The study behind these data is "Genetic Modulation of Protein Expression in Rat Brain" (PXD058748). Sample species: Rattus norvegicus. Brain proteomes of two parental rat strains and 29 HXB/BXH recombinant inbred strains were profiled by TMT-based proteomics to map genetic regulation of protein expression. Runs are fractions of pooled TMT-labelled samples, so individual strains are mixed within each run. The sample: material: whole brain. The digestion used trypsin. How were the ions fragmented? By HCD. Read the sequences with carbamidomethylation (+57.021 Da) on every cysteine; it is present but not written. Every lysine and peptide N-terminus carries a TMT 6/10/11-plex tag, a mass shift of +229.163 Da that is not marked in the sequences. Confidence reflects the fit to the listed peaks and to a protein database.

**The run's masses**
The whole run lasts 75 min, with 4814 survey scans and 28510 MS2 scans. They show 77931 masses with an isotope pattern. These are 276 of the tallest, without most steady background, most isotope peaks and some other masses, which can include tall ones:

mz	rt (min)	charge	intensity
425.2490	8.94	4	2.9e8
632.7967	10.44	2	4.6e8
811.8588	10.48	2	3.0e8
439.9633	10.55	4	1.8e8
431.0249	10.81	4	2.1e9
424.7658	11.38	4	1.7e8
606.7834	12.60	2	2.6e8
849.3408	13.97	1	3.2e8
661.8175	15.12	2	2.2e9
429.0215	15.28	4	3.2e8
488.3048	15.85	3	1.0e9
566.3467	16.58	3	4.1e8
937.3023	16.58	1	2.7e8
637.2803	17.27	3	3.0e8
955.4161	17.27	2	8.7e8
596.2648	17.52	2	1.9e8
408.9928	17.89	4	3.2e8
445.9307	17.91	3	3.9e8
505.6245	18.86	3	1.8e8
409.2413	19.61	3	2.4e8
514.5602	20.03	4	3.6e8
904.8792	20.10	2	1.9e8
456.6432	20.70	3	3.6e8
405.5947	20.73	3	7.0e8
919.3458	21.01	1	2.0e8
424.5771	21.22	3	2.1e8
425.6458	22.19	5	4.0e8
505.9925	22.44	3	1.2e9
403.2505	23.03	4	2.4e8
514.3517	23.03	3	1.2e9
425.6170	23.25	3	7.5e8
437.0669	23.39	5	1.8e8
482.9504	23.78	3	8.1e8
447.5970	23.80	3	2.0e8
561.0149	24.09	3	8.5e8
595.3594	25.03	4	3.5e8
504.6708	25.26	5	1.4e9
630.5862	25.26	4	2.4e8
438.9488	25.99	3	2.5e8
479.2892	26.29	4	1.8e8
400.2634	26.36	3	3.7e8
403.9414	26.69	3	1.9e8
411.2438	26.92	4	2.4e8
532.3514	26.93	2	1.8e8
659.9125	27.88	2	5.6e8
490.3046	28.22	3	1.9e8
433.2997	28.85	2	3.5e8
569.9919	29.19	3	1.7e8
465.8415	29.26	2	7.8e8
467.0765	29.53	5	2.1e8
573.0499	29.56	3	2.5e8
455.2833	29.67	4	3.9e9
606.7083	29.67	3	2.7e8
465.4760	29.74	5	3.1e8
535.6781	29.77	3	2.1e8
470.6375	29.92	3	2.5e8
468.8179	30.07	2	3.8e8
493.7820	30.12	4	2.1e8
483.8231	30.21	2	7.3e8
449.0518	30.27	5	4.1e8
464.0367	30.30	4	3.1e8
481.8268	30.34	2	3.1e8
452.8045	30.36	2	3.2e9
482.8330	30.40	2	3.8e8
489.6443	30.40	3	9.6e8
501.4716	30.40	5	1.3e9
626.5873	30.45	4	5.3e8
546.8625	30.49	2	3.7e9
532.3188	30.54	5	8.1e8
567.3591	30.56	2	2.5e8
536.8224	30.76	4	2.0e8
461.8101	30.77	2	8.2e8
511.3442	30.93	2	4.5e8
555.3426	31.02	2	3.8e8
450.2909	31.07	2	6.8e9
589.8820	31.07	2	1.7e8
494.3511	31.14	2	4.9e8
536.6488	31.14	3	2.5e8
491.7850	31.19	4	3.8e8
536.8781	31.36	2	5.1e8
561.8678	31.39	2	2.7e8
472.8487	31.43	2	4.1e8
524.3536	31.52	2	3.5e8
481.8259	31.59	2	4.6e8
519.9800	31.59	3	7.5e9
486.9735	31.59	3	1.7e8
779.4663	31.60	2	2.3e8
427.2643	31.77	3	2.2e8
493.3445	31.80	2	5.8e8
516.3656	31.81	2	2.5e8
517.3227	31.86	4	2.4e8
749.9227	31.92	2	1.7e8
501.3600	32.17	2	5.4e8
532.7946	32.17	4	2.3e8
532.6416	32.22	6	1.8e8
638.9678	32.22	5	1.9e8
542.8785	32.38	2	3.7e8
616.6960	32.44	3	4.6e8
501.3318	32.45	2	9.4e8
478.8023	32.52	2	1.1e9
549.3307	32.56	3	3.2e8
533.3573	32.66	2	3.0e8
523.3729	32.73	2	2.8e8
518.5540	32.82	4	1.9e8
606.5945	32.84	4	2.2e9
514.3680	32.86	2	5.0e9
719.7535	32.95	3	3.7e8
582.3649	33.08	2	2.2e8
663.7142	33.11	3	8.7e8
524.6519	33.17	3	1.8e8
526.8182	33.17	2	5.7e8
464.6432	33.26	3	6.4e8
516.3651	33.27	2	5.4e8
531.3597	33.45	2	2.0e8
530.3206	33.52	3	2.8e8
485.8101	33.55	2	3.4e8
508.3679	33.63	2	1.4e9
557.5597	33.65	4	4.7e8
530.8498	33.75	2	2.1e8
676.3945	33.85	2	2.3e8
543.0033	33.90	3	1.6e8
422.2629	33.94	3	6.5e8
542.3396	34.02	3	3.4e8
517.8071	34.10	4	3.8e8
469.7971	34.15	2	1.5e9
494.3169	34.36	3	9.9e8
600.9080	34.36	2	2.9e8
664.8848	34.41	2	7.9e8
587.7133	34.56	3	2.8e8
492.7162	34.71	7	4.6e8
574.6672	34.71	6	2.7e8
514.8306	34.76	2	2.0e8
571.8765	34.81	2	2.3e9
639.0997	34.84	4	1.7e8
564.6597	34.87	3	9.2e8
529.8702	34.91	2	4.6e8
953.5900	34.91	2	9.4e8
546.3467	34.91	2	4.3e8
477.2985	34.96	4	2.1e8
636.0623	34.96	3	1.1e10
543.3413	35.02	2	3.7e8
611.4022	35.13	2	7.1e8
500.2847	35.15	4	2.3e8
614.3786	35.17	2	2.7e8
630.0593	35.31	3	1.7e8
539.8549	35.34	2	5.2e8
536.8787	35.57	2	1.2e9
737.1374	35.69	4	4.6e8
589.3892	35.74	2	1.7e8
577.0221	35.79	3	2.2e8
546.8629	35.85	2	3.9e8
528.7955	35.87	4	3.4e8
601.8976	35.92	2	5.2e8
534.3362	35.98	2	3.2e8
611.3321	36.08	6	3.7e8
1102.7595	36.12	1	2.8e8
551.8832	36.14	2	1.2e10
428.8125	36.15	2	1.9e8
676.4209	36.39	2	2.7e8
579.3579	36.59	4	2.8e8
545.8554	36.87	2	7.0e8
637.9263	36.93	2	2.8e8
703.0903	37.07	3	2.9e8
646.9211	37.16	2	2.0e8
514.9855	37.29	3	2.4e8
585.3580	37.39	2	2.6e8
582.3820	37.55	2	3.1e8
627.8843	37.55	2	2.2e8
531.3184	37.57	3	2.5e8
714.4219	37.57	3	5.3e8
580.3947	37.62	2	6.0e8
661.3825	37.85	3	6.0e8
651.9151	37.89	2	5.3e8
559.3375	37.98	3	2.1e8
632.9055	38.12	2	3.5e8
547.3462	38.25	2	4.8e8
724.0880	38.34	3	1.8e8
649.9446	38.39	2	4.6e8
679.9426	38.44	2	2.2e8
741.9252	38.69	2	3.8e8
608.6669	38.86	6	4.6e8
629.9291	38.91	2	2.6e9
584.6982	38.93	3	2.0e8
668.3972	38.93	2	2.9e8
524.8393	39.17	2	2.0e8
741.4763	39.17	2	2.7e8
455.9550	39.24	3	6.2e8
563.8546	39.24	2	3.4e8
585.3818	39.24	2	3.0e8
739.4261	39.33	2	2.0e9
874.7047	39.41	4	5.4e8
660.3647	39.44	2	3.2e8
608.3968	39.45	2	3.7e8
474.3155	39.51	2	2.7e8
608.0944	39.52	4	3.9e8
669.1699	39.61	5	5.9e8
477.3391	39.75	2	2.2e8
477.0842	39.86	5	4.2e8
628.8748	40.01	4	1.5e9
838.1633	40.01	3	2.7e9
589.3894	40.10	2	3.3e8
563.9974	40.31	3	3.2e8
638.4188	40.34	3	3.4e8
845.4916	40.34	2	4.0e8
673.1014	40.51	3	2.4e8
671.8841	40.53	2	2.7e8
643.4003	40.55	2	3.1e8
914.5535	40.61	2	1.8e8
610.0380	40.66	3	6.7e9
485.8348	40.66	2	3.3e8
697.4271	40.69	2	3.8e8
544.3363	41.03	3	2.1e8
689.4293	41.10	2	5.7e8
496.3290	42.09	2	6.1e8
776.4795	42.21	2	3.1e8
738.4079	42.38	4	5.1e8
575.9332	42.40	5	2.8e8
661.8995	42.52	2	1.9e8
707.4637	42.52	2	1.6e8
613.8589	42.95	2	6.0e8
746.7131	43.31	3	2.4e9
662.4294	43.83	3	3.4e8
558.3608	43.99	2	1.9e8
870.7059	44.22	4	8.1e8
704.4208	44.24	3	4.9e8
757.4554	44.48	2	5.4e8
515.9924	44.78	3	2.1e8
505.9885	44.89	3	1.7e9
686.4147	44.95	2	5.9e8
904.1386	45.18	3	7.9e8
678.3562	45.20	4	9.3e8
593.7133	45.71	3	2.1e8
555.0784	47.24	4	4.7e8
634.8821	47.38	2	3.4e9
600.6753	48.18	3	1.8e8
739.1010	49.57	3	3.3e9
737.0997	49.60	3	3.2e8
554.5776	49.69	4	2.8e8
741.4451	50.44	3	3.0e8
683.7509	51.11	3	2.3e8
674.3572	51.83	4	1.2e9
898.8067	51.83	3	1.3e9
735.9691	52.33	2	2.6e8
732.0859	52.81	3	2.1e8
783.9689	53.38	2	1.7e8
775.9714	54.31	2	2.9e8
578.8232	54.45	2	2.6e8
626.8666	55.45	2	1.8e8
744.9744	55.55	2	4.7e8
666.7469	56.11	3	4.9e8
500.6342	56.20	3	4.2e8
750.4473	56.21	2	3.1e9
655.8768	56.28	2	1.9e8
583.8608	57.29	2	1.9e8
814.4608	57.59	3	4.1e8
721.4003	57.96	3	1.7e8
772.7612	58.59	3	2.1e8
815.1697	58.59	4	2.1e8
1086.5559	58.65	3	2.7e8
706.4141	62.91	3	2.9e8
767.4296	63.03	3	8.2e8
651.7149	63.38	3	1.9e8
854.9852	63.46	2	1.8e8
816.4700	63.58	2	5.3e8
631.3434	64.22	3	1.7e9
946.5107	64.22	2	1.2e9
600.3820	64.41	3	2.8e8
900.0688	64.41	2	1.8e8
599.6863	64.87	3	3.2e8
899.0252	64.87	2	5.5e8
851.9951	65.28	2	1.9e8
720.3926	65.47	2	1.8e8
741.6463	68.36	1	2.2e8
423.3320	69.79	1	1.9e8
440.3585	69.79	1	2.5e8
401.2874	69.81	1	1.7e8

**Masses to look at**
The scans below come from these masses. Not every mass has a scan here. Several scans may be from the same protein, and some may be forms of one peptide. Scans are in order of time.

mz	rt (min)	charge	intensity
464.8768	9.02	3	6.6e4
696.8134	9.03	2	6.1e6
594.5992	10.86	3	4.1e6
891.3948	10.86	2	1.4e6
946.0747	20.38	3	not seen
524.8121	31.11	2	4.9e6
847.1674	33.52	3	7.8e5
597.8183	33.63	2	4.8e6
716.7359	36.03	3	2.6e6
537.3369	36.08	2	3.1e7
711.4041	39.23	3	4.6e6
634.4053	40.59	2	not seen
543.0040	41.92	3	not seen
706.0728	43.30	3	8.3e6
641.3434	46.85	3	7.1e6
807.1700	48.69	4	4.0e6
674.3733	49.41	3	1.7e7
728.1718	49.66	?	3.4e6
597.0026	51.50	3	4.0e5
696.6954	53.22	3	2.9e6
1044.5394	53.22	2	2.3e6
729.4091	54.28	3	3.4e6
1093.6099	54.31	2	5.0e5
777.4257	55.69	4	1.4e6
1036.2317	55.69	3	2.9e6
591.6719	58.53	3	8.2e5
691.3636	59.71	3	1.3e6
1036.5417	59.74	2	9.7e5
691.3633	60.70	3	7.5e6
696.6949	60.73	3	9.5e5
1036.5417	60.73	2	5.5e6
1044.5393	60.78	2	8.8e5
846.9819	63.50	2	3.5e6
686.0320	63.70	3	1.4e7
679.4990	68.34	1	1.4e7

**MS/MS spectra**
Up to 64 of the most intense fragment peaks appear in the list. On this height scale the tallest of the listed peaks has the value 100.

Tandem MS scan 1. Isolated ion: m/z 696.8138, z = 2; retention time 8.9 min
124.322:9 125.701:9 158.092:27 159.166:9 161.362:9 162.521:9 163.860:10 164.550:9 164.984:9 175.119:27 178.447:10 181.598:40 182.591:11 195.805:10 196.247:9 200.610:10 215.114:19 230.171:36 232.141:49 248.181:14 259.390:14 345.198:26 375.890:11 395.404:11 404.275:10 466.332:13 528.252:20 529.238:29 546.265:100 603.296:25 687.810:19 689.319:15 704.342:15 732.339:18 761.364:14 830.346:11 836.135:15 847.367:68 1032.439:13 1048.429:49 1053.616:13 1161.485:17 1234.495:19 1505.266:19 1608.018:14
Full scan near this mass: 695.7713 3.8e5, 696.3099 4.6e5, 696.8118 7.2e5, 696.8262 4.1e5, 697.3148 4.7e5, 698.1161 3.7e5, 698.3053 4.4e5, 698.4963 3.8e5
Possible identities:
* DGNSEDQGEGR, probability 0.99
Assignments:
158.09	y1-NH3
175.12	y1
215.11	y2-NH3
230.17	intact tag
232.14	y2
345.20	b1
528.25	y5-H2O
529.24	y5-NH3
546.27	y5
603.30	b4
687.81	parent-H2O++
704.34	a5
732.34	b5
830.35	b6-NH3
847.37	b6
1032.44	b8
1048.43	y10
1161.49	b9

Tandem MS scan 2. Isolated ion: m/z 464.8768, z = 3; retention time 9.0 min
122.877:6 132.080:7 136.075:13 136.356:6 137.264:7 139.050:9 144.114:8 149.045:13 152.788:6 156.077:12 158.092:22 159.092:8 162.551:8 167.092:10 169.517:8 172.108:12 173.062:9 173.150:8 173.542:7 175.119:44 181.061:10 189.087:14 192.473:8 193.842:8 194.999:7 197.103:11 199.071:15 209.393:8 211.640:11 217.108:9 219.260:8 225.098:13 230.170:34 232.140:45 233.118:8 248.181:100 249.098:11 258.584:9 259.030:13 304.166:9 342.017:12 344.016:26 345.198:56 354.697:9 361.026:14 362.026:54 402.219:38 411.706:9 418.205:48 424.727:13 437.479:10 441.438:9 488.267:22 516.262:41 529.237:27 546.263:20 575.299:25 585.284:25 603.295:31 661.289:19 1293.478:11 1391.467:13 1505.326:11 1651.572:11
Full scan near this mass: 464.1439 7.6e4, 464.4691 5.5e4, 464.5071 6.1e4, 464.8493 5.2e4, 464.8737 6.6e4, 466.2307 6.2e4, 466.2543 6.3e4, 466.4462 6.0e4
Same neutral mass as scan 1, in a different charge state and at about the same time. The peaks in common include that scan's b1, b4, y1, y2 and y5.
Possible identities:
* DGNSEDQGEGR, probability 0.99
Assignments:
158.09	y1-NH3
175.12	y1
230.17	intact tag
232.14	y2
345.20	b1
402.22	b2
418.21	y4
488.27	a3
516.26	b3
529.24	y5-NH3
546.26	y5
575.30	a4
585.28	b4-H2O
603.30	b4
661.29	y6

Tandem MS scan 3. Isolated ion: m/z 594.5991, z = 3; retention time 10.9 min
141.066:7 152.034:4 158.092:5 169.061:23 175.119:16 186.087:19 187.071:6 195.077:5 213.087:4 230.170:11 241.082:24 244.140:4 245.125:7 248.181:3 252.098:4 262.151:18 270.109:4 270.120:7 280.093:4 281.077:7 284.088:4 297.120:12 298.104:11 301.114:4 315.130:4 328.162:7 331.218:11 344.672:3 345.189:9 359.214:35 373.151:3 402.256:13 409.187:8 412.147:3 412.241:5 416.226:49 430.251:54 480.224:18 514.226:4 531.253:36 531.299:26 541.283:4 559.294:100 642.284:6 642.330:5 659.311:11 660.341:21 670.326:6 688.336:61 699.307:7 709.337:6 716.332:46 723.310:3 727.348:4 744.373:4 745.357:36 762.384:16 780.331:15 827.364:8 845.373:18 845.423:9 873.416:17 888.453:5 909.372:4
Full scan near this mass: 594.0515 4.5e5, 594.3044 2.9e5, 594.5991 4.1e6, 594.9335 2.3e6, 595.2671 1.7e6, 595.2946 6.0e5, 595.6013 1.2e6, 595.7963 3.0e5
Possible identities:
* EAEEGQEGQDAM[+15.9949]SR, probability 0.99
Assignments:
158.09	y1-NH3
169.06	int. EG-H2O
175.12	y1
186.09	int. GQ
187.07	int. EG
230.17	intact tag
244.14	y2-H2O
245.13	y2-NH3
262.15	y2
297.12	int. EGQ-H2O
301.11	int. GQD
315.13	int. EGQ
331.22	a1
345.19	y3-CH4SO
359.21	b1
402.26	a2
409.19	y3
412.24	b2-H2O
416.23	y4-CH4SO
430.25	b2
480.22	y4
531.25	y5-CH4SO
531.30	a3
541.28	b3-H2O
559.29	b3
659.31	y6-CH4SO
660.34	a4
670.33	b4-H2O
688.34	b4
716.33	y7-CH4SO
723.31	y6
727.35	b5-H2O
745.36	b5
780.33	y7
845.37	y8-CH4SO
845.42	a6
873.42	b6
909.37	y8

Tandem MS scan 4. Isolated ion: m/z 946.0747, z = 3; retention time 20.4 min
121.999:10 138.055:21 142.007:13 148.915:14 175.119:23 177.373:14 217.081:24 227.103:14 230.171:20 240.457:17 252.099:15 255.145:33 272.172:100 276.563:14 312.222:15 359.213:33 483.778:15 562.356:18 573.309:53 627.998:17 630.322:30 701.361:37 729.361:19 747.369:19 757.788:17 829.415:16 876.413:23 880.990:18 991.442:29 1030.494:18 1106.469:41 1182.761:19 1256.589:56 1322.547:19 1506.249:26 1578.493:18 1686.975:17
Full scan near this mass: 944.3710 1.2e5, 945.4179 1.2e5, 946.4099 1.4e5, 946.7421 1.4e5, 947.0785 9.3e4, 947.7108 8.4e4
Possible identities:
* EVDSSEDDTDEEPENSQATQEPR, probability 0.99
Assignments:
175.12	y1
217.08	int. SE
227.10	int. EP
230.17	intact tag
255.15	y2-NH3
272.17	y2
359.21	b1
573.31	b3
630.32	y5
701.36	y6
729.36	b5-H2O
747.37	b5
829.42	y7
876.41	b6
991.44	b7
1030.49	y9
1106.47	b8
1256.59	y11
1322.55	b10

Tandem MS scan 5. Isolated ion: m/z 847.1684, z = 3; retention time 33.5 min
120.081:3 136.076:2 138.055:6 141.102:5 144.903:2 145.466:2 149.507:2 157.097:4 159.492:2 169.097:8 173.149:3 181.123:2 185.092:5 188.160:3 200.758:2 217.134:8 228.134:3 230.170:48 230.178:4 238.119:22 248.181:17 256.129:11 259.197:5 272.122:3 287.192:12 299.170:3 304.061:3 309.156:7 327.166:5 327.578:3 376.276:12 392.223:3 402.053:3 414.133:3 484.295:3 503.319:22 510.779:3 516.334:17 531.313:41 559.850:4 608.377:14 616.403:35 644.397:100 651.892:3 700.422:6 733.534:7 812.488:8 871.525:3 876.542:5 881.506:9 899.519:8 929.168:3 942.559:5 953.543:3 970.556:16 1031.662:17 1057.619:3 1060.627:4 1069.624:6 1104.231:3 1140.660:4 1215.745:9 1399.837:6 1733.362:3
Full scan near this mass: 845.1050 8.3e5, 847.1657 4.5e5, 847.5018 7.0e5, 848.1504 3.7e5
Possible identities:
* GPFLPASAVAPSPSPSNKK, probability 0.99
Assignments:
120.08	Imm-F
141.10	int. PA-CO
157.10	int. PS-CO
169.10	int. PA
185.09	int. PS
230.17	intact tag
238.12	int. PAS-H2O
256.13	int. PAS
259.20	a1
272.12	int. SPS
287.19	b1
327.17	int. PASA
376.28	y1
503.32	a3
516.33	y5++
531.31	b3
559.85	y6++
608.38	y7++
616.40	a4
644.40	b4
651.89	y8++
700.42	y9++
733.53	y2
812.49	b6
871.53	a7
881.51	b7-H2O
899.52	b7
942.56	a8
970.56	b8
1031.66	y5
1069.62	b9
1140.66	b10
1215.75	y7
1399.84	y9

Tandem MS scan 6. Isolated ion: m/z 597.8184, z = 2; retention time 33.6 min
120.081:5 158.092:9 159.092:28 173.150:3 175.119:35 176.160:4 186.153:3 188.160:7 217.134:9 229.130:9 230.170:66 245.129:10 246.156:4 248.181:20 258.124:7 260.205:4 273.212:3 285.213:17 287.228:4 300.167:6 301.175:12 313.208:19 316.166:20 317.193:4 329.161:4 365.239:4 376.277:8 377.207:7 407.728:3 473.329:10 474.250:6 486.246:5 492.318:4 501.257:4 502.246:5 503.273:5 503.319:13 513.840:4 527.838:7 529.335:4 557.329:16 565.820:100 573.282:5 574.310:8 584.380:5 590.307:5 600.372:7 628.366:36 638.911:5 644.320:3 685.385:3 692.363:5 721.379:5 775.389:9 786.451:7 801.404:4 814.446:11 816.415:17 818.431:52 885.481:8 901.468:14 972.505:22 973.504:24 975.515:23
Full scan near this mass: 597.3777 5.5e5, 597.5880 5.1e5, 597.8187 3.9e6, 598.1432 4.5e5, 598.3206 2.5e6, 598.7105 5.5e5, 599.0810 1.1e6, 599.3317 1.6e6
Possible identities:
* M[+15.9949]PFAWAAR, probability 0.99
Assignments:
120.08	Imm-F
158.09	y1-NH3
159.09	Imm-W
175.12	y1
229.13	y2-NH3
230.17	intact tag
246.16	y2
300.17	y3-NH3
316.17	int. PFA
317.19	y3
329.16	int. AWA
377.21	b1
486.25	y4-NH3
502.25	int. PFAW
503.27	y4
557.33	b3-CH4SO
565.82	parent-CH4SO++
573.28	int. PFAWA
574.31	y5
628.37	b4-CH4SO
644.32	int. PFAWAA
692.36	b4
721.38	y6
801.40	y7-NH3
814.45	b5-CH4SO
818.43	y7
885.48	b6-CH4SO

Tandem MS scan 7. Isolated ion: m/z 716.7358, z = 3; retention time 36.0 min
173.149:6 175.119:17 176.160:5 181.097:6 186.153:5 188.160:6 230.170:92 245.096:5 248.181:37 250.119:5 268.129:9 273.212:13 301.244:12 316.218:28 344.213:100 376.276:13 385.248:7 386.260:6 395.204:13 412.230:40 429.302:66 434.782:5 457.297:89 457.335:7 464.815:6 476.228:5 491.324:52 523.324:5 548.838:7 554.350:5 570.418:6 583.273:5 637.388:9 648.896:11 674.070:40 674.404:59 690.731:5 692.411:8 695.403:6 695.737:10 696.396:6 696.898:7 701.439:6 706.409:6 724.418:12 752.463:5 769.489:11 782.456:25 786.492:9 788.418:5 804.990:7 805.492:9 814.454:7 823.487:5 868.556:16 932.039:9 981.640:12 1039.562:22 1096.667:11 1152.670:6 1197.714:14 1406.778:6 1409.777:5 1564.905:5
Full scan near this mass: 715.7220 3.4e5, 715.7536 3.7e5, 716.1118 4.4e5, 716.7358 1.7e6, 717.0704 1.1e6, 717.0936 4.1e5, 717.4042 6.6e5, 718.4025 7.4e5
Possible identities:
* NIPM[+15.9949]SVTDIVKPGM[+15.9949]R, probability 0.99
Assignments:
175.12	y1
230.17	intact tag
316.22	a1
344.21	b1
412.23	y4-CH4SO
429.30	a2
457.30	b2
476.23	y4
491.32	y7-CH4SO++
523.32	y7++
554.35	b3
570.42	int. IVK
637.39	b4-CH4SO
695.40	parent-CH4SO+++
695.74	parent-CH4SO+++ isotope
724.42	b5-CH4SO
769.49	y5-CH4SO
788.42	b5
823.49	b6-CH4SO
868.56	y6-CH4SO
981.64	y7-CH4SO
1039.56	b8-CH4SO
1096.67	y8-CH4SO
1197.71	y9-CH4SO

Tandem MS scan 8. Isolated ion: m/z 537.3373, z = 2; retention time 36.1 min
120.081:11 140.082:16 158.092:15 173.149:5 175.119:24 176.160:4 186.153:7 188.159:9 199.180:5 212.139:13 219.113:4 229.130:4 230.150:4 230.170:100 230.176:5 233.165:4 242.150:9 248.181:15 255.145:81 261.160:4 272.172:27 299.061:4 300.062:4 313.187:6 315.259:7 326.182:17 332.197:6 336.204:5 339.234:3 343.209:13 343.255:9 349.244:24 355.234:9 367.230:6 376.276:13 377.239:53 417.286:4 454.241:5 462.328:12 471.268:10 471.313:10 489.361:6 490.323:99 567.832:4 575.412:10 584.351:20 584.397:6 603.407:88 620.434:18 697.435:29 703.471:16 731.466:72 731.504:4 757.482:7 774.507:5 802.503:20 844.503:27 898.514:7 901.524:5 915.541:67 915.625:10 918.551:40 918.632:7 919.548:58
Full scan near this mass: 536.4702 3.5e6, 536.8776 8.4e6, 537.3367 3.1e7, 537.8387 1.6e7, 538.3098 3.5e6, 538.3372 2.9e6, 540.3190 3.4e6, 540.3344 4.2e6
Possible identities:
* FLLQAPR, probability 0.99
Assignments:
120.08	Imm-F
158.09	y1-NH3
175.12	y1
230.17	intact tag
242.15	int. LQ
255.15	y2-NH3
272.17	y2
313.19	int. LQA
326.18	y3-NH3
343.21	y3
349.24	a1
355.23	int. LLQ
377.24	b1
454.24	y4-NH3
462.33	a2
471.27	y4
490.32	b2
575.41	a3
584.35	y5
603.41	b3
697.44	y6
703.47	a4
731.47	b4
774.51	a5
802.50	b5

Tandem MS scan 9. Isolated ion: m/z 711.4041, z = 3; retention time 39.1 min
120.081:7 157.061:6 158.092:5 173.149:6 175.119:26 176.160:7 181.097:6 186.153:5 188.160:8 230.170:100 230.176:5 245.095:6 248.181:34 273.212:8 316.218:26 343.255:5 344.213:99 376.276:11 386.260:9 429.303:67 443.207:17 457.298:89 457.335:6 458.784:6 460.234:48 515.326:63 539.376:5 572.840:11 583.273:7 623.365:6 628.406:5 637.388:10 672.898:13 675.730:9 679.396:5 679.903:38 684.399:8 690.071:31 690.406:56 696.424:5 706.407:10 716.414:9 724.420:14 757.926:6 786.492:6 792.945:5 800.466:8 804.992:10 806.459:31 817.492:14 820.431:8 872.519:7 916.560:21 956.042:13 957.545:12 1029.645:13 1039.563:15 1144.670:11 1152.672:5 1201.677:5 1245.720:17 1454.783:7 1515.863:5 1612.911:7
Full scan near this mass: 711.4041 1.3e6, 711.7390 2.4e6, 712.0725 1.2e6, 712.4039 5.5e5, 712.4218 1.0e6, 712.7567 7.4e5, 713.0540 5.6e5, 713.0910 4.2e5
Relative to scan 7, this peptide measures about 16.00 Da lighter. Shared peaks include scan 7's b1, b2 and y1. Shifted by that mass, divided by the ion's charge: that scan's y4 to 460.23, y7++ to 515.33.
Possible identities:
* NIPM[+15.9949]SVTDIVKPGMR, probability 0.99
Assignments:
158.09	y1-NH3
175.12	y1
230.17	intact tag
245.10	int. PM[+15.9949]
316.22	a1
344.21	b1
429.30	a2
443.21	y4-NH3
457.30	b2
457.34	int. VK
458.78	y6++
460.23	y4
515.33	y7++
572.84	y8++
623.37	y9++
637.39	b4-CH4SO
672.90	y10++
690.07	parent-CH4SO+++
690.41	parent-CH4SO+++ isotope
716.41	y11++
724.42	b5-CH4SO
800.47	y5-NH3
817.49	y5
916.56	y6
1029.65	y7
1039.56	b8-CH4SO
1144.67	y8
1245.72	y9

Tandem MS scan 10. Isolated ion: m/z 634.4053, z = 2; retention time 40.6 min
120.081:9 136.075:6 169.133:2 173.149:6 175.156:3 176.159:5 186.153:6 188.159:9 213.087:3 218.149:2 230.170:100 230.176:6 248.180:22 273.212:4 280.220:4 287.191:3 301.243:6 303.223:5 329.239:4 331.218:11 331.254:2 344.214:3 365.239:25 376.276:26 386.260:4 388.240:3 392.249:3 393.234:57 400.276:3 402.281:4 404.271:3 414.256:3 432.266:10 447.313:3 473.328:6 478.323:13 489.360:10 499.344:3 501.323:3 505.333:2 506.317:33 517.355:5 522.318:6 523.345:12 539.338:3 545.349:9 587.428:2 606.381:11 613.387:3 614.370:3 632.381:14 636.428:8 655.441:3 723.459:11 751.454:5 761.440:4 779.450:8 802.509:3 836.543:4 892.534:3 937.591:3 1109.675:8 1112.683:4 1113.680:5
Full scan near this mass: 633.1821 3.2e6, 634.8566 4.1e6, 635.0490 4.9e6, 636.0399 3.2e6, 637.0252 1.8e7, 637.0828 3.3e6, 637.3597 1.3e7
Possible identities:
* TTLSFLK, probability 0.99
Assignments:
120.08	Imm-F
230.17	intact tag
303.22	a1
331.22	b1
376.28	y1
404.27	a2
414.26	b2-H2O
432.27	b2
489.36	y2
517.36	a3
545.35	b3
614.37	b4-H2O
632.38	b4
636.43	y3
723.46	y4
751.45	a5
761.44	b5-H2O
779.45	b5
836.54	y5
892.53	b6
937.59	y6

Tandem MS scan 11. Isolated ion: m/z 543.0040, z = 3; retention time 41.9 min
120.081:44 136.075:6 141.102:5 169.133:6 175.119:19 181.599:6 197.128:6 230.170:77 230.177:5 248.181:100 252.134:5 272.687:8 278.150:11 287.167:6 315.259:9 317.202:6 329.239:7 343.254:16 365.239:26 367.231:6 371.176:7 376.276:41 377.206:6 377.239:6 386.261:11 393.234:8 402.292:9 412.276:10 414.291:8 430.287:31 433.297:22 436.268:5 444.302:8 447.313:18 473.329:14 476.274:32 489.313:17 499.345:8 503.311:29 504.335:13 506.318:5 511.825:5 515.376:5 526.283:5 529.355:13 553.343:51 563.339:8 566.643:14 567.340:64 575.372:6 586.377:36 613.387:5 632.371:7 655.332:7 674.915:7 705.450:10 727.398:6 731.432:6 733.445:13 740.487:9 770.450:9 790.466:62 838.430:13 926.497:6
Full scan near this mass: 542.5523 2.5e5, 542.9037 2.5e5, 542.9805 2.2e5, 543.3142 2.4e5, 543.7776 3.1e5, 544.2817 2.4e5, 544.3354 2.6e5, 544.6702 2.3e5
Possible identities:
* SLVGFGPPVPAK, probability 0.99
Assignments:
120.08	Imm-F
230.17	intact tag
252.13	int. GPP
272.69	y3++
317.20	b1
376.28	y1
402.29	a2
412.28	b2-H2O
430.29	b2
447.31	y2
529.36	b3
586.38	b4
705.45	a5
733.45	b5
740.49	y5
790.47	b6

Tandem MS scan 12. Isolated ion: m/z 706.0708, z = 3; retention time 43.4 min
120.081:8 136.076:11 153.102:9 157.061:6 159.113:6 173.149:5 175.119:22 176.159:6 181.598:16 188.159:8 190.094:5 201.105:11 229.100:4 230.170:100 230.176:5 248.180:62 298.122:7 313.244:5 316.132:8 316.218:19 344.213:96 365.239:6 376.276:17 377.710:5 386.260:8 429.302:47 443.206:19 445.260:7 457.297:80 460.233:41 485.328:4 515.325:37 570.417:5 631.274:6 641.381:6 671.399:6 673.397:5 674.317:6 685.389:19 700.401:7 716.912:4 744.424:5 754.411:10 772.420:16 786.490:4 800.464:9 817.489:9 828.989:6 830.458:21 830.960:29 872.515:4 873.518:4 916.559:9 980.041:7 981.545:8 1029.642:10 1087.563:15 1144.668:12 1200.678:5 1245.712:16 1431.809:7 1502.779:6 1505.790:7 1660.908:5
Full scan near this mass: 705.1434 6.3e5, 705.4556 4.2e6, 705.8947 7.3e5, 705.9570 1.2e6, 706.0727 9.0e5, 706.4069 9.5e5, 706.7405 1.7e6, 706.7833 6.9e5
Against scan 9, the neutral mass is about 16.00 Da lighter. The peaks in common include scan 9's y1, y4, y5, y6, y7, y7++, y8 and y9.
Possible identities:
* NIPMSVTDIVKPGMR, probability 0.99
Assignments:
175.12	y1
201.11	int. PM-CO
229.10	int. PM
230.17	intact tag
298.12	int. PMS-H2O
316.13	int. PMS
316.22	a1
344.21	b1
429.30	a2
443.21	y4-NH3
457.30	b2
460.23	y4
515.33	y7++
570.42	int. IVK
631.27	int. PMSVTD
685.39	b4
700.40	parent-NH3+++
744.42	a5
754.41	b5-H2O
772.42	b5
800.46	y5-NH3
817.49	y5
828.99	b11++
830.46	y13++
830.96	y13++ isotope
916.56	y6
1029.64	y7
1087.56	b8
1144.67	y8
1245.71	y9
1431.81	y11

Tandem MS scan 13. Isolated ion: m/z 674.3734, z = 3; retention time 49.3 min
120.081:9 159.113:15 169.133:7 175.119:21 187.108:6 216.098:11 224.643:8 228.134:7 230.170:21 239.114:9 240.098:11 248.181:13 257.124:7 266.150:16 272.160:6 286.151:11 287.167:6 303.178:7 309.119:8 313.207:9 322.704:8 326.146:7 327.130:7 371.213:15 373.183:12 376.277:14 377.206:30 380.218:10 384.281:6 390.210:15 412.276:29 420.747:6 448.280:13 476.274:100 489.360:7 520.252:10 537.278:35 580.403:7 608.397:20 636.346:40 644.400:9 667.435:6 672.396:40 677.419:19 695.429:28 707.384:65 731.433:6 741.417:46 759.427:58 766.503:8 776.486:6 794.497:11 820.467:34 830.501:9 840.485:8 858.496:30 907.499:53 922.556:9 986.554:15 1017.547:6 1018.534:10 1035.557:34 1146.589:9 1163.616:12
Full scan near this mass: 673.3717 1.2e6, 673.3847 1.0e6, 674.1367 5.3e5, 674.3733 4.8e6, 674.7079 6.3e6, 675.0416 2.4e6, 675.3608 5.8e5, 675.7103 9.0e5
Possible identities:
* M[+15.9949]VPVSVQQSLAVFSQR, probability 0.99
Assignments:
120.08	Imm-F
159.11	int. VS-CO
175.12	y1
187.11	int. VS
216.10	int. QS
228.13	int. VQ
230.17	intact tag
257.12	int. QQ
272.16	int. SLA
286.15	y2-NH3
303.18	y2
373.18	y3-NH3
377.21	b1
390.21	y3
412.28	b2-CH4SO
448.28	a2
476.27	b2
520.25	y4-NH3
537.28	y4
608.40	b4-CH4SO
636.35	y5
644.40	a4
672.40	b4
695.43	b5-CH4SO
707.38	y6
731.43	a5
741.42	b5-H2O
759.43	b5
794.50	b6-CH4SO
820.47	y7
830.50	a6
840.49	b6-H2O
858.50	b6
907.50	y8
922.56	b7-CH4SO
986.55	b7
1017.55	y9-H2O
1018.53	y9-NH3
1035.56	y9
1146.59	y10-NH3
1163.62	y10

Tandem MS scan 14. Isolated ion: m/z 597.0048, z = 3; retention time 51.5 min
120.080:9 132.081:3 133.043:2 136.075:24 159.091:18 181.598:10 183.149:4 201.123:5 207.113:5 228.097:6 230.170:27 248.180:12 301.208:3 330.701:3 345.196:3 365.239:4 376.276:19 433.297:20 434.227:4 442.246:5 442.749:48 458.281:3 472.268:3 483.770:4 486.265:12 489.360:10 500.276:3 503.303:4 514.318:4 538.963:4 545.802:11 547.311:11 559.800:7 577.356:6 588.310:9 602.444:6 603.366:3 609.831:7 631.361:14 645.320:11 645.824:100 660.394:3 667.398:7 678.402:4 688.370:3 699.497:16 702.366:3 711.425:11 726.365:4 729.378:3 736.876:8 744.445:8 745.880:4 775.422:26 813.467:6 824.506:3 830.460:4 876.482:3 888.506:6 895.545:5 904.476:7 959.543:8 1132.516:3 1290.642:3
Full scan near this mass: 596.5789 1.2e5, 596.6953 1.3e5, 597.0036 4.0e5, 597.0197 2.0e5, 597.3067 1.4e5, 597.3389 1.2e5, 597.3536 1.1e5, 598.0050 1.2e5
Possible identities:
* GM[+15.9949]LLDLAYAYGK, probability 0.99
Assignments:
136.08	Imm-Y
230.17	intact tag
376.28	y1
433.30	y2
434.23	b2
547.31	b3
660.39	b4
667.40	y4
711.43	b5-CH4SO
775.42	b5
824.51	b6-CH4SO
830.46	y5
888.51	b6
895.55	b7-CH4SO
959.54	b7

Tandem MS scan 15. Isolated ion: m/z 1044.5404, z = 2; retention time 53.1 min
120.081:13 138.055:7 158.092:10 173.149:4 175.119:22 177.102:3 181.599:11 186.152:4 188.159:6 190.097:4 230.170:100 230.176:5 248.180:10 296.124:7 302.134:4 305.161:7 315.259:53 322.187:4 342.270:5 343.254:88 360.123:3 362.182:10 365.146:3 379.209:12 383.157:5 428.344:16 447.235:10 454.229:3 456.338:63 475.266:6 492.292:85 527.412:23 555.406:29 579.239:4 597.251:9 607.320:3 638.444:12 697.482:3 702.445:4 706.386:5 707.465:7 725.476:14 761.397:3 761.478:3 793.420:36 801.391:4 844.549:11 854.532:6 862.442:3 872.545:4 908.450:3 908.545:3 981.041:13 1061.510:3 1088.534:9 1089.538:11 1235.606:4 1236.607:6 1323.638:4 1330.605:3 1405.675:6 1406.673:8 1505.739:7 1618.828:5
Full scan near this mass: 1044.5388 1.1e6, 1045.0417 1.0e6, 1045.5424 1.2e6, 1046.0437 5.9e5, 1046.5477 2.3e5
Possible identities:
* IIVM[+15.9949]SFPM[+15.9949]DSVDIGFR, probability 0.99
Assignments:
120.08	Imm-F
158.09	y1-NH3
175.12	y1
230.17	intact tag
302.13	int. DSV
305.16	y2-NH3
315.26	a1
322.19	y2
343.25	b1
360.12	int. PM[+15.9949]D
362.18	y3-NH3
379.21	y3
428.34	a2
456.34	b2
475.27	y4-NH3
492.29	y4
527.41	a3
555.41	b3
607.32	y5
638.44	b4-CH4SO
702.45	b4
706.39	y6
725.48	b5-CH4SO
793.42	y7
872.55	b6-CH4SO
908.45	y8
1088.53	y10-CH4SO
1089.54	y10-CH4SO isotope
1235.61	y11-CH4SO

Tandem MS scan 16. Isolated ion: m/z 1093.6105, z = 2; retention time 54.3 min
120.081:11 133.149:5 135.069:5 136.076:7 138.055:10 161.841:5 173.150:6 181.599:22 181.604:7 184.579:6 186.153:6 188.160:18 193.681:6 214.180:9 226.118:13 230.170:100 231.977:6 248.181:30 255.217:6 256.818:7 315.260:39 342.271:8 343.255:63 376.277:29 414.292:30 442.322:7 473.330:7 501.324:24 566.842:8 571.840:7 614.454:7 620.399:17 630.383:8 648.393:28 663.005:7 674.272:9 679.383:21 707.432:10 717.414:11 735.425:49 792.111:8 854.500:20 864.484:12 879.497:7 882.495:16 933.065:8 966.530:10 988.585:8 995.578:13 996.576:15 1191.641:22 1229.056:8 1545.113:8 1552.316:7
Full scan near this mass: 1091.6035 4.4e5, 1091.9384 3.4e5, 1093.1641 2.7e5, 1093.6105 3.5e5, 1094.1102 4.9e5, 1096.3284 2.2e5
Possible identities:
* LASFSFLPQSSLSSEK, probability 0.99
Assignments:
120.08	Imm-F
226.12	int. PQ
230.17	intact tag
315.26	a1
343.26	b1
376.28	y1
414.29	b2
473.33	a3
501.32	b3
620.40	a4
630.38	b4-H2O
648.39	b4
679.38	y4
707.43	a5
717.41	b5-H2O
735.43	b5
854.50	a6
864.48	b6-H2O
879.50	y6
882.50	b6
966.53	y7
995.58	b7
996.58	b7 isotope
1191.64	y9

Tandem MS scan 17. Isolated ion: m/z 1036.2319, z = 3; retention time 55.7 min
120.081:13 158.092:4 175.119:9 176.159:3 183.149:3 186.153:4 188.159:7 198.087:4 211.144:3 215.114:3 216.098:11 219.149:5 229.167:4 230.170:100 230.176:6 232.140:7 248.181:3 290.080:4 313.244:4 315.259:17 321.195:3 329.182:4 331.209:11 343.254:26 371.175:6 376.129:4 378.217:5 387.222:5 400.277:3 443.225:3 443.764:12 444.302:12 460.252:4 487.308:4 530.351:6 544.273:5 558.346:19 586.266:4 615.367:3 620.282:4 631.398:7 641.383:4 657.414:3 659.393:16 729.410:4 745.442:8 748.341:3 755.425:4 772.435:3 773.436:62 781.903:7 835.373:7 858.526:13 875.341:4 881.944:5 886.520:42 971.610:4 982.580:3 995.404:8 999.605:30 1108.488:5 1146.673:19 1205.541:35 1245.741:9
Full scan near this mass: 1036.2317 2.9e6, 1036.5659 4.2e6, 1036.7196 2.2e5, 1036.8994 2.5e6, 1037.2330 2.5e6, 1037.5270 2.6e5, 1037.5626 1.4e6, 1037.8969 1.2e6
Possible identities:
* LTNTNLLFVVAEKPLCSQCEVGR, probability 0.99
Assignments:
120.08	Imm-F
158.09	y1-NH3
175.12	y1
183.15	int. PL-CO
198.09	int. TN-H2O
211.14	int. PL
215.11	y2-NH3
216.10	int. TN
230.17	intact tag
232.14	y2
290.08	int. CE
315.26	a1
329.18	int. TNL
331.21	y3
343.25	b1
371.18	int. PLC
376.13	int. CSQ
443.23	y4-NH3
444.30	b2
460.25	y4
487.31	int. EK
530.35	a3
558.35	b3
586.27	int. PLCSQ
620.28	y5
631.40	a4
641.38	b4-H2O
657.41	int. VAEK
659.39	b4
745.44	a5
748.34	y6
755.43	b5-H2O
773.44	b5
781.90	y11++
835.37	y7
858.53	a6
881.94	y13++
886.52	b6
971.61	a7
982.58	b7-NH3
995.40	y8
999.61	b7
1108.49	y9
1146.67	b8
1205.54	y10
1245.74	b9

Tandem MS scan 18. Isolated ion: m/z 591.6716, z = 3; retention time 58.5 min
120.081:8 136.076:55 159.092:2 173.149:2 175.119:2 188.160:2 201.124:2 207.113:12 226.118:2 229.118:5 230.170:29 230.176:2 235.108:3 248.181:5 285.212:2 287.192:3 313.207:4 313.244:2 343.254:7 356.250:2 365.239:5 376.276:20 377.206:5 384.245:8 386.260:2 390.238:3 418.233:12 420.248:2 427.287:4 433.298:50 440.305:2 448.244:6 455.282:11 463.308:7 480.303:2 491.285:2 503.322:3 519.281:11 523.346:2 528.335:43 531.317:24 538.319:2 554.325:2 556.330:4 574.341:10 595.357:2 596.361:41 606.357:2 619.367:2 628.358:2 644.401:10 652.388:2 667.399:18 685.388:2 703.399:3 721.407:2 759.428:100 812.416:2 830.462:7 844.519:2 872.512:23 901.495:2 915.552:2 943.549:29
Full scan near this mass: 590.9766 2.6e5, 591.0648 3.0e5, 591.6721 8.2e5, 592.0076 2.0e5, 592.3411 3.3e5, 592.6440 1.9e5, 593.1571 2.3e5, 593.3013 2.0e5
Against scan 14, the neutral mass is about 16.00 Da lighter. Shared peaks include that scan's y1, y2, y4 and y5. Moved by the same mass: scan 14's b2 to 418.23, b3 to 531.32, b4 to 644.40, b5 to 759.43, b6 to 872.51.
Possible identities:
* GMLLDLAYAYGK, probability 0.99
Assignments:
136.08	Imm-Y
201.12	int. LD-CO
207.11	int. AY-CO
229.12	int. LD
230.17	intact tag
235.11	int. AY
287.19	b1
376.28	y1
390.24	a2
418.23	b2
433.30	y2
503.32	a3
531.32	b3
596.36	y3
644.40	b4
667.40	y4
759.43	b5
830.46	y5
844.52	a6
872.51	b6
901.50	y6
915.55	a7
943.55	b7

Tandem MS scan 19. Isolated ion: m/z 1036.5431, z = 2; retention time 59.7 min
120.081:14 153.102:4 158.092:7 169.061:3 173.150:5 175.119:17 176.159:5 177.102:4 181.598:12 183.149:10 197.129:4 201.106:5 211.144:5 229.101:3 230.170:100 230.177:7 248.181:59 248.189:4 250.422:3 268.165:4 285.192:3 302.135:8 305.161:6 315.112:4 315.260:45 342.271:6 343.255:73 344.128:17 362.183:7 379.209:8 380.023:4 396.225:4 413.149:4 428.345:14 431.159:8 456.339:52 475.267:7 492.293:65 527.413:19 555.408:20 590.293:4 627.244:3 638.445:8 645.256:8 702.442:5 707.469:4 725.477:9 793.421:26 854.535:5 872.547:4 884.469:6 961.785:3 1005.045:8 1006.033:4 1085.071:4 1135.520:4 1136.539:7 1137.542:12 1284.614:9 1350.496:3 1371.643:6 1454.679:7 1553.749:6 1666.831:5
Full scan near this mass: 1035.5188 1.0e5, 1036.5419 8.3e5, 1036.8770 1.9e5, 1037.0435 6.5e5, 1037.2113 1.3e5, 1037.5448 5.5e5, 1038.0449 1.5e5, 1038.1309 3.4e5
Compared with scan 15, the neutral mass is about 15.99 Da lighter. Recurring here: scan 15's b1, b2, b3, b4, y1, y3, y4 and y7.
Possible identities:
* IIVM[+15.9949]SFPMDSVDIGFR, probability 0.99
Assignments:
120.08	Imm-F
158.09	y1-NH3
175.12	y1
201.11	int. PM-CO
229.10	int. PM
230.17	intact tag
302.14	int. DSV
305.16	y2-NH3
315.26	a1
343.26	b1
344.13	int. PMD
362.18	y3-NH3
379.21	y3
428.35	a2
431.16	int. PMDS
456.34	b2
475.27	y4-NH3
492.29	y4
527.41	a3
555.41	b3
590.29	y5-NH3
638.45	b4-CH4SO
645.26	int. PMDSVD
702.44	b4
725.48	b5-CH4SO
793.42	y7
872.55	b6-CH4SO
1136.54	y10

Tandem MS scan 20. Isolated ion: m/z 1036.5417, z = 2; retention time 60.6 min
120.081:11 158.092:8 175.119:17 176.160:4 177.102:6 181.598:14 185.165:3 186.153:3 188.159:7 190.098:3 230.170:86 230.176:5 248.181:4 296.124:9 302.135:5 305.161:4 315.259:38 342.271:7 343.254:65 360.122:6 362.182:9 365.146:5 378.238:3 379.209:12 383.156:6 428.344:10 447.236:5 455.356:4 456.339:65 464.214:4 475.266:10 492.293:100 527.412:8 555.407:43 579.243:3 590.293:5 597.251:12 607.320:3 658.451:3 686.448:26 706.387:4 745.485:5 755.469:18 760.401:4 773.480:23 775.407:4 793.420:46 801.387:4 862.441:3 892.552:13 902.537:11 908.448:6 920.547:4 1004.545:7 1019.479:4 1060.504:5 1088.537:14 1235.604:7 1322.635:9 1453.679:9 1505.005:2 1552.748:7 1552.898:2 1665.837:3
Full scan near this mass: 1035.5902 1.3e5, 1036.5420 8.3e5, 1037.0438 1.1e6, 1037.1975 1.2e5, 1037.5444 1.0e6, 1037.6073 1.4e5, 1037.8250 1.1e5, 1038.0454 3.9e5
Same precursor as scan 19. A modification may sit on another residue here, which would move the fragments between the two sites. The peaks in common include that scan's b1, b2, b3, y1, y3, y4 and y7.
Possible identities:
* IIVMSFPM[+15.9949]DSVDIGFR, probability 0.99
Assignments:
120.08	Imm-F
158.09	y1-NH3
175.12	y1
230.17	intact tag
302.14	int. DSV
305.16	y2-NH3
315.26	a1
343.25	b1
360.12	int. PM[+15.9949]D
362.18	y3-NH3
379.21	y3
428.34	a2
456.34	b2
475.27	y4-NH3
492.29	y4
527.41	a3
555.41	b3
590.29	y5-NH3
607.32	y5
658.45	a4
686.45	b4
706.39	y6
745.49	a5
755.47	b5-H2O
773.48	b5
775.41	y7-H2O
793.42	y7
892.55	a6
902.54	b6-H2O
908.45	y8
920.55	b6
1004.55	parent-CH4SO++
1088.54	y10-CH4SO
1235.60	y11-CH4SO
1322.64	y12-CH4SO
1453.68	y13-CH4SO
1552.75	y14-CH4SO
1665.84	y15-CH4SO

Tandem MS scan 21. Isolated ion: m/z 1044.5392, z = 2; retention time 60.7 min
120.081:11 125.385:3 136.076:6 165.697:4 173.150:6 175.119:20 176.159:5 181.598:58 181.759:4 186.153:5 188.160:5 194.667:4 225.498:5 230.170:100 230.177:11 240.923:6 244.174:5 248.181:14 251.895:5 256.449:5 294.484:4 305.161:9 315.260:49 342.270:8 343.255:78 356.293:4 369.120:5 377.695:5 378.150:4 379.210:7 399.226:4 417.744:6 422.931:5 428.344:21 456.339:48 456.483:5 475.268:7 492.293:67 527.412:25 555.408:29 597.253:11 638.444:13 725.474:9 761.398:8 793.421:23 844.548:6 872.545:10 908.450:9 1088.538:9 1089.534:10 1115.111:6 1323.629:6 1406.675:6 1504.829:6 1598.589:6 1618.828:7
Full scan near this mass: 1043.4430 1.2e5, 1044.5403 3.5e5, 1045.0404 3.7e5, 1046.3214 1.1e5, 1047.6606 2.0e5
The same precursor as scan 15, but 8 min later. Shared peaks include that scan's b1, b2, b3, y1, y3, y4, y7 and y8.
Possible identities:
* IIVM[+15.9949]SFPM[+15.9949]DSVDIGFR, probability 0.99
Assignments:
120.08	Imm-F
175.12	y1
230.17	intact tag
305.16	y2-NH3
315.26	a1
343.26	b1
379.21	y3
428.34	a2
456.34	b2
475.27	y4-NH3
492.29	y4
527.41	a3
555.41	b3
638.44	b4-CH4SO
725.47	b5-CH4SO
793.42	y7
872.55	b6-CH4SO
908.45	y8
1088.54	y10-CH4SO
1089.53	y10-CH4SO isotope

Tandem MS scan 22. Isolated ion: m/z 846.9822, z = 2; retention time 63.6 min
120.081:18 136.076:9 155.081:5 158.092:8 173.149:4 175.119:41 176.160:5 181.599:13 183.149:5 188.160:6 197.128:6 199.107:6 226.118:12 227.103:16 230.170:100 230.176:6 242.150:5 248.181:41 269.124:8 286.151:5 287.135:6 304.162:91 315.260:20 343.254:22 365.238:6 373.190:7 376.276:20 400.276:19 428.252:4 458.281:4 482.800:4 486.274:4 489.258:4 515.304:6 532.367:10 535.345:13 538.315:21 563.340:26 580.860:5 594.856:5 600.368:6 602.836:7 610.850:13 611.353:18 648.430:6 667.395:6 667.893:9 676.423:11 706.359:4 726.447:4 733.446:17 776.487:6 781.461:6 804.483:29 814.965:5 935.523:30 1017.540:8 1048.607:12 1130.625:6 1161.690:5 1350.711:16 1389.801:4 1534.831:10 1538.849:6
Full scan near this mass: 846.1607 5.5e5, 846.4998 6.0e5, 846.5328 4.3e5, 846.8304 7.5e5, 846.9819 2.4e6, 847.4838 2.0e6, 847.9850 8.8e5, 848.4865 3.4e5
Possible identities:
* IGYLGAMLLLDER, probability 0.99
Assignments:
136.08	Imm-Y
158.09	y1-NH3
175.12	y1
230.17	intact tag
242.15	int. LGA
286.15	y2-H2O
287.14	y2-NH3
304.16	y2
315.26	a1
343.25	b1
373.19	int. LGAM
400.28	b2
535.35	a3
563.34	b3
648.43	a4
676.42	b4
733.45	b5
776.49	a6
804.48	b6
935.52	b7
1017.54	y9
1048.61	b8
1130.63	y10
1161.69	b9
1350.71	y12
1389.80	b11

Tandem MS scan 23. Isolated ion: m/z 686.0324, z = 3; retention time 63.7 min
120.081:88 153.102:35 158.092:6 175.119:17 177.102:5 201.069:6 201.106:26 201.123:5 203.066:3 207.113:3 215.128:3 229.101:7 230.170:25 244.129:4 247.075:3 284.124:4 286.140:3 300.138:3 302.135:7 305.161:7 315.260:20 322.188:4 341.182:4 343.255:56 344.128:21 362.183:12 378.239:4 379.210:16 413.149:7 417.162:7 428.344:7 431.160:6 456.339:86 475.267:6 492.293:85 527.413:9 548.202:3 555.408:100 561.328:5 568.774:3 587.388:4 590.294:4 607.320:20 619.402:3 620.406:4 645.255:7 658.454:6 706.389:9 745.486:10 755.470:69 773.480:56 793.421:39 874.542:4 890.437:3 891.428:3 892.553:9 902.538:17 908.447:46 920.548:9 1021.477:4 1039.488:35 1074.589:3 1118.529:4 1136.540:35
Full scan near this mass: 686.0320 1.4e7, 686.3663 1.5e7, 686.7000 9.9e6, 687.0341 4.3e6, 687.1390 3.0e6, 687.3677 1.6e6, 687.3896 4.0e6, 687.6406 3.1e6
Against scan 20, this peptide measures about 15.99 Da lighter. Shared peaks include that scan's b6, y1, y3, y4, y5, y6, y7 and y8.
Possible identities:
* IIVMSFPMDSVDIGFR, probability 0.99
Assignments:
120.08	Imm-F
158.09	y1-NH3
175.12	y1
201.11	int. PM-CO
203.07	int. DS
229.10	int. PM
230.17	intact tag
247.08	int. MD
284.12	int. DSV-H2O
286.14	int. DIG
302.14	int. DSV
305.16	y2-NH3
315.26	a1
322.19	y2
343.26	b1
344.13	int. PMD
362.18	y3-NH3
379.21	y3
417.16	int. DSVD
428.34	a2
431.16	int. PMDS
456.34	b2
475.27	y4-NH3
492.29	y4
527.41	a3
555.41	b3
568.77	y10++
590.29	y5-NH3
607.32	y5
645.26	int. PMDSVD
706.39	y6
745.49	a5
755.47	b5-H2O
773.48	b5
793.42	y7
890.44	y8-H2O
891.43	y8-NH3
892.55	a6
902.54	b6-H2O
908.45	y8
920.55	b6
1021.48	y9-H2O
1039.49	y9
1118.53	y10-H2O
1136.54	y10

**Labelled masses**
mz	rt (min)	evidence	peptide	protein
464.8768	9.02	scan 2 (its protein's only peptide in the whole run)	DGNSEDQGEGR	Ppp1r1b (rests on one peptide)
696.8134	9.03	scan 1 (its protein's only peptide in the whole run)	DGNSEDQGEGR	Ppp1r1b (rests on one peptide)
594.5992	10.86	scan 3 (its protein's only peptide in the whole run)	EAEEGQEGQDAM[+15.9949]SR	Unc13a (rests on one peptide)
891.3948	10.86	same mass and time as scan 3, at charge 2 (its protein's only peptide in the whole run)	EAEEGQEGQDAM[+15.9949]SR	Unc13a (rests on one peptide)
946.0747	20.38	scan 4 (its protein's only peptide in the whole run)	EVDSSEDDTDEEPENSQATQEPR	Mast2 (rests on one peptide)
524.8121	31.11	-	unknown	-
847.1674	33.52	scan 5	GPFLPASAVAPSPSPSNKK	Tbrg4
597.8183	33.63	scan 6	M[+15.9949]PFAWAAR	Dock9
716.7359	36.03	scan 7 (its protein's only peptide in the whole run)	NIPM[+15.9949]SVTDIVKPGM[+15.9949]R	Dnajb4 (rests on one peptide)
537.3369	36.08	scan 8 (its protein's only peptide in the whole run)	FLLQAPR	C8g (rests on one peptide)
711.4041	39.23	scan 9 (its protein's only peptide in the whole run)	NIPM[+15.9949]SVTDIVKPGMR	Dnajb4 (rests on one peptide)
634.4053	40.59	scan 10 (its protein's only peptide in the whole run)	TTLSFLK	Abhd10 (rests on one peptide)
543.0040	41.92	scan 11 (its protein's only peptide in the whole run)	SLVGFGPPVPAK	Srcin1 (rests on one peptide)
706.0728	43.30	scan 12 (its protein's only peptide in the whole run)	NIPMSVTDIVKPGMR	Dnajb4 (rests on one peptide)
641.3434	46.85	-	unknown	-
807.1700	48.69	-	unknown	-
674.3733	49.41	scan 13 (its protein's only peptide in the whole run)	M[+15.9949]VPVSVQQSLAVFSQR	Pdcd6ip (rests on one peptide)
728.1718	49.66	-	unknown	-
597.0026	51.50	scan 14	GM[+15.9949]LLDLAYAYGK	Tbrg4
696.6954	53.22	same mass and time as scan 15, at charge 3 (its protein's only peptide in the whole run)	IIVM[+15.9949]SFPM[+15.9949]DSVDIGFR	Dnajc6 (rests on one peptide)
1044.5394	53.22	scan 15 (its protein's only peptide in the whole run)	IIVM[+15.9949]SFPM[+15.9949]DSVDIGFR	Dnajc6 (rests on one peptide)
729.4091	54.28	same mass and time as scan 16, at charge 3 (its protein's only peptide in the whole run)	LASFSFLPQSSLSSEK	Htr2a (rests on one peptide)
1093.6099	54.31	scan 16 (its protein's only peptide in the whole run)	LASFSFLPQSSLSSEK	Htr2a (rests on one peptide)
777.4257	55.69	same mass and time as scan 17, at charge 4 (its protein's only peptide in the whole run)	LTNTNLLFVVAEKPLCSQCEVGR	Cacna2d2 (rests on one peptide)
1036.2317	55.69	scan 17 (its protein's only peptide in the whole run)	LTNTNLLFVVAEKPLCSQCEVGR	Cacna2d2 (rests on one peptide)
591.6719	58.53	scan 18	GMLLDLAYAYGK	Tbrg4
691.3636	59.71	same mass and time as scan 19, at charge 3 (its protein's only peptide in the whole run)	IIVM[+15.9949]SFPMDSVDIGFR	Dnajc6 (rests on one peptide)
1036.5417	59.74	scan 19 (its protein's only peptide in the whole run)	IIVM[+15.9949]SFPMDSVDIGFR	Dnajc6 (rests on one peptide)
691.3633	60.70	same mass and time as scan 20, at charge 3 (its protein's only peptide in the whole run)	IIVMSFPM[+15.9949]DSVDIGFR	Dnajc6 (rests on one peptide)
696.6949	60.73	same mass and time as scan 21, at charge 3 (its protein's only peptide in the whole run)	IIVM[+15.9949]SFPM[+15.9949]DSVDIGFR	Dnajc6 (rests on one peptide)
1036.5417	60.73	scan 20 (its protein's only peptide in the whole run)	IIVMSFPM[+15.9949]DSVDIGFR	Dnajc6 (rests on one peptide)
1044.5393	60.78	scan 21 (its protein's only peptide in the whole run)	IIVM[+15.9949]SFPM[+15.9949]DSVDIGFR	Dnajc6 (rests on one peptide)
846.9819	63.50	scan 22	IGYLGAMLLLDER	Ap1g1
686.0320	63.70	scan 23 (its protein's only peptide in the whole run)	IIVMSFPMDSVDIGFR	Dnajc6 (rests on one peptide)
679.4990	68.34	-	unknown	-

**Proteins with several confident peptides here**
- Scans 5, 14 and 18: 2 peptides of FAST kinase domain-containing protein 4 (Tbrg4, Q5M9G9). These scans cover residues 291-302 and 468-486 of its 629 residues.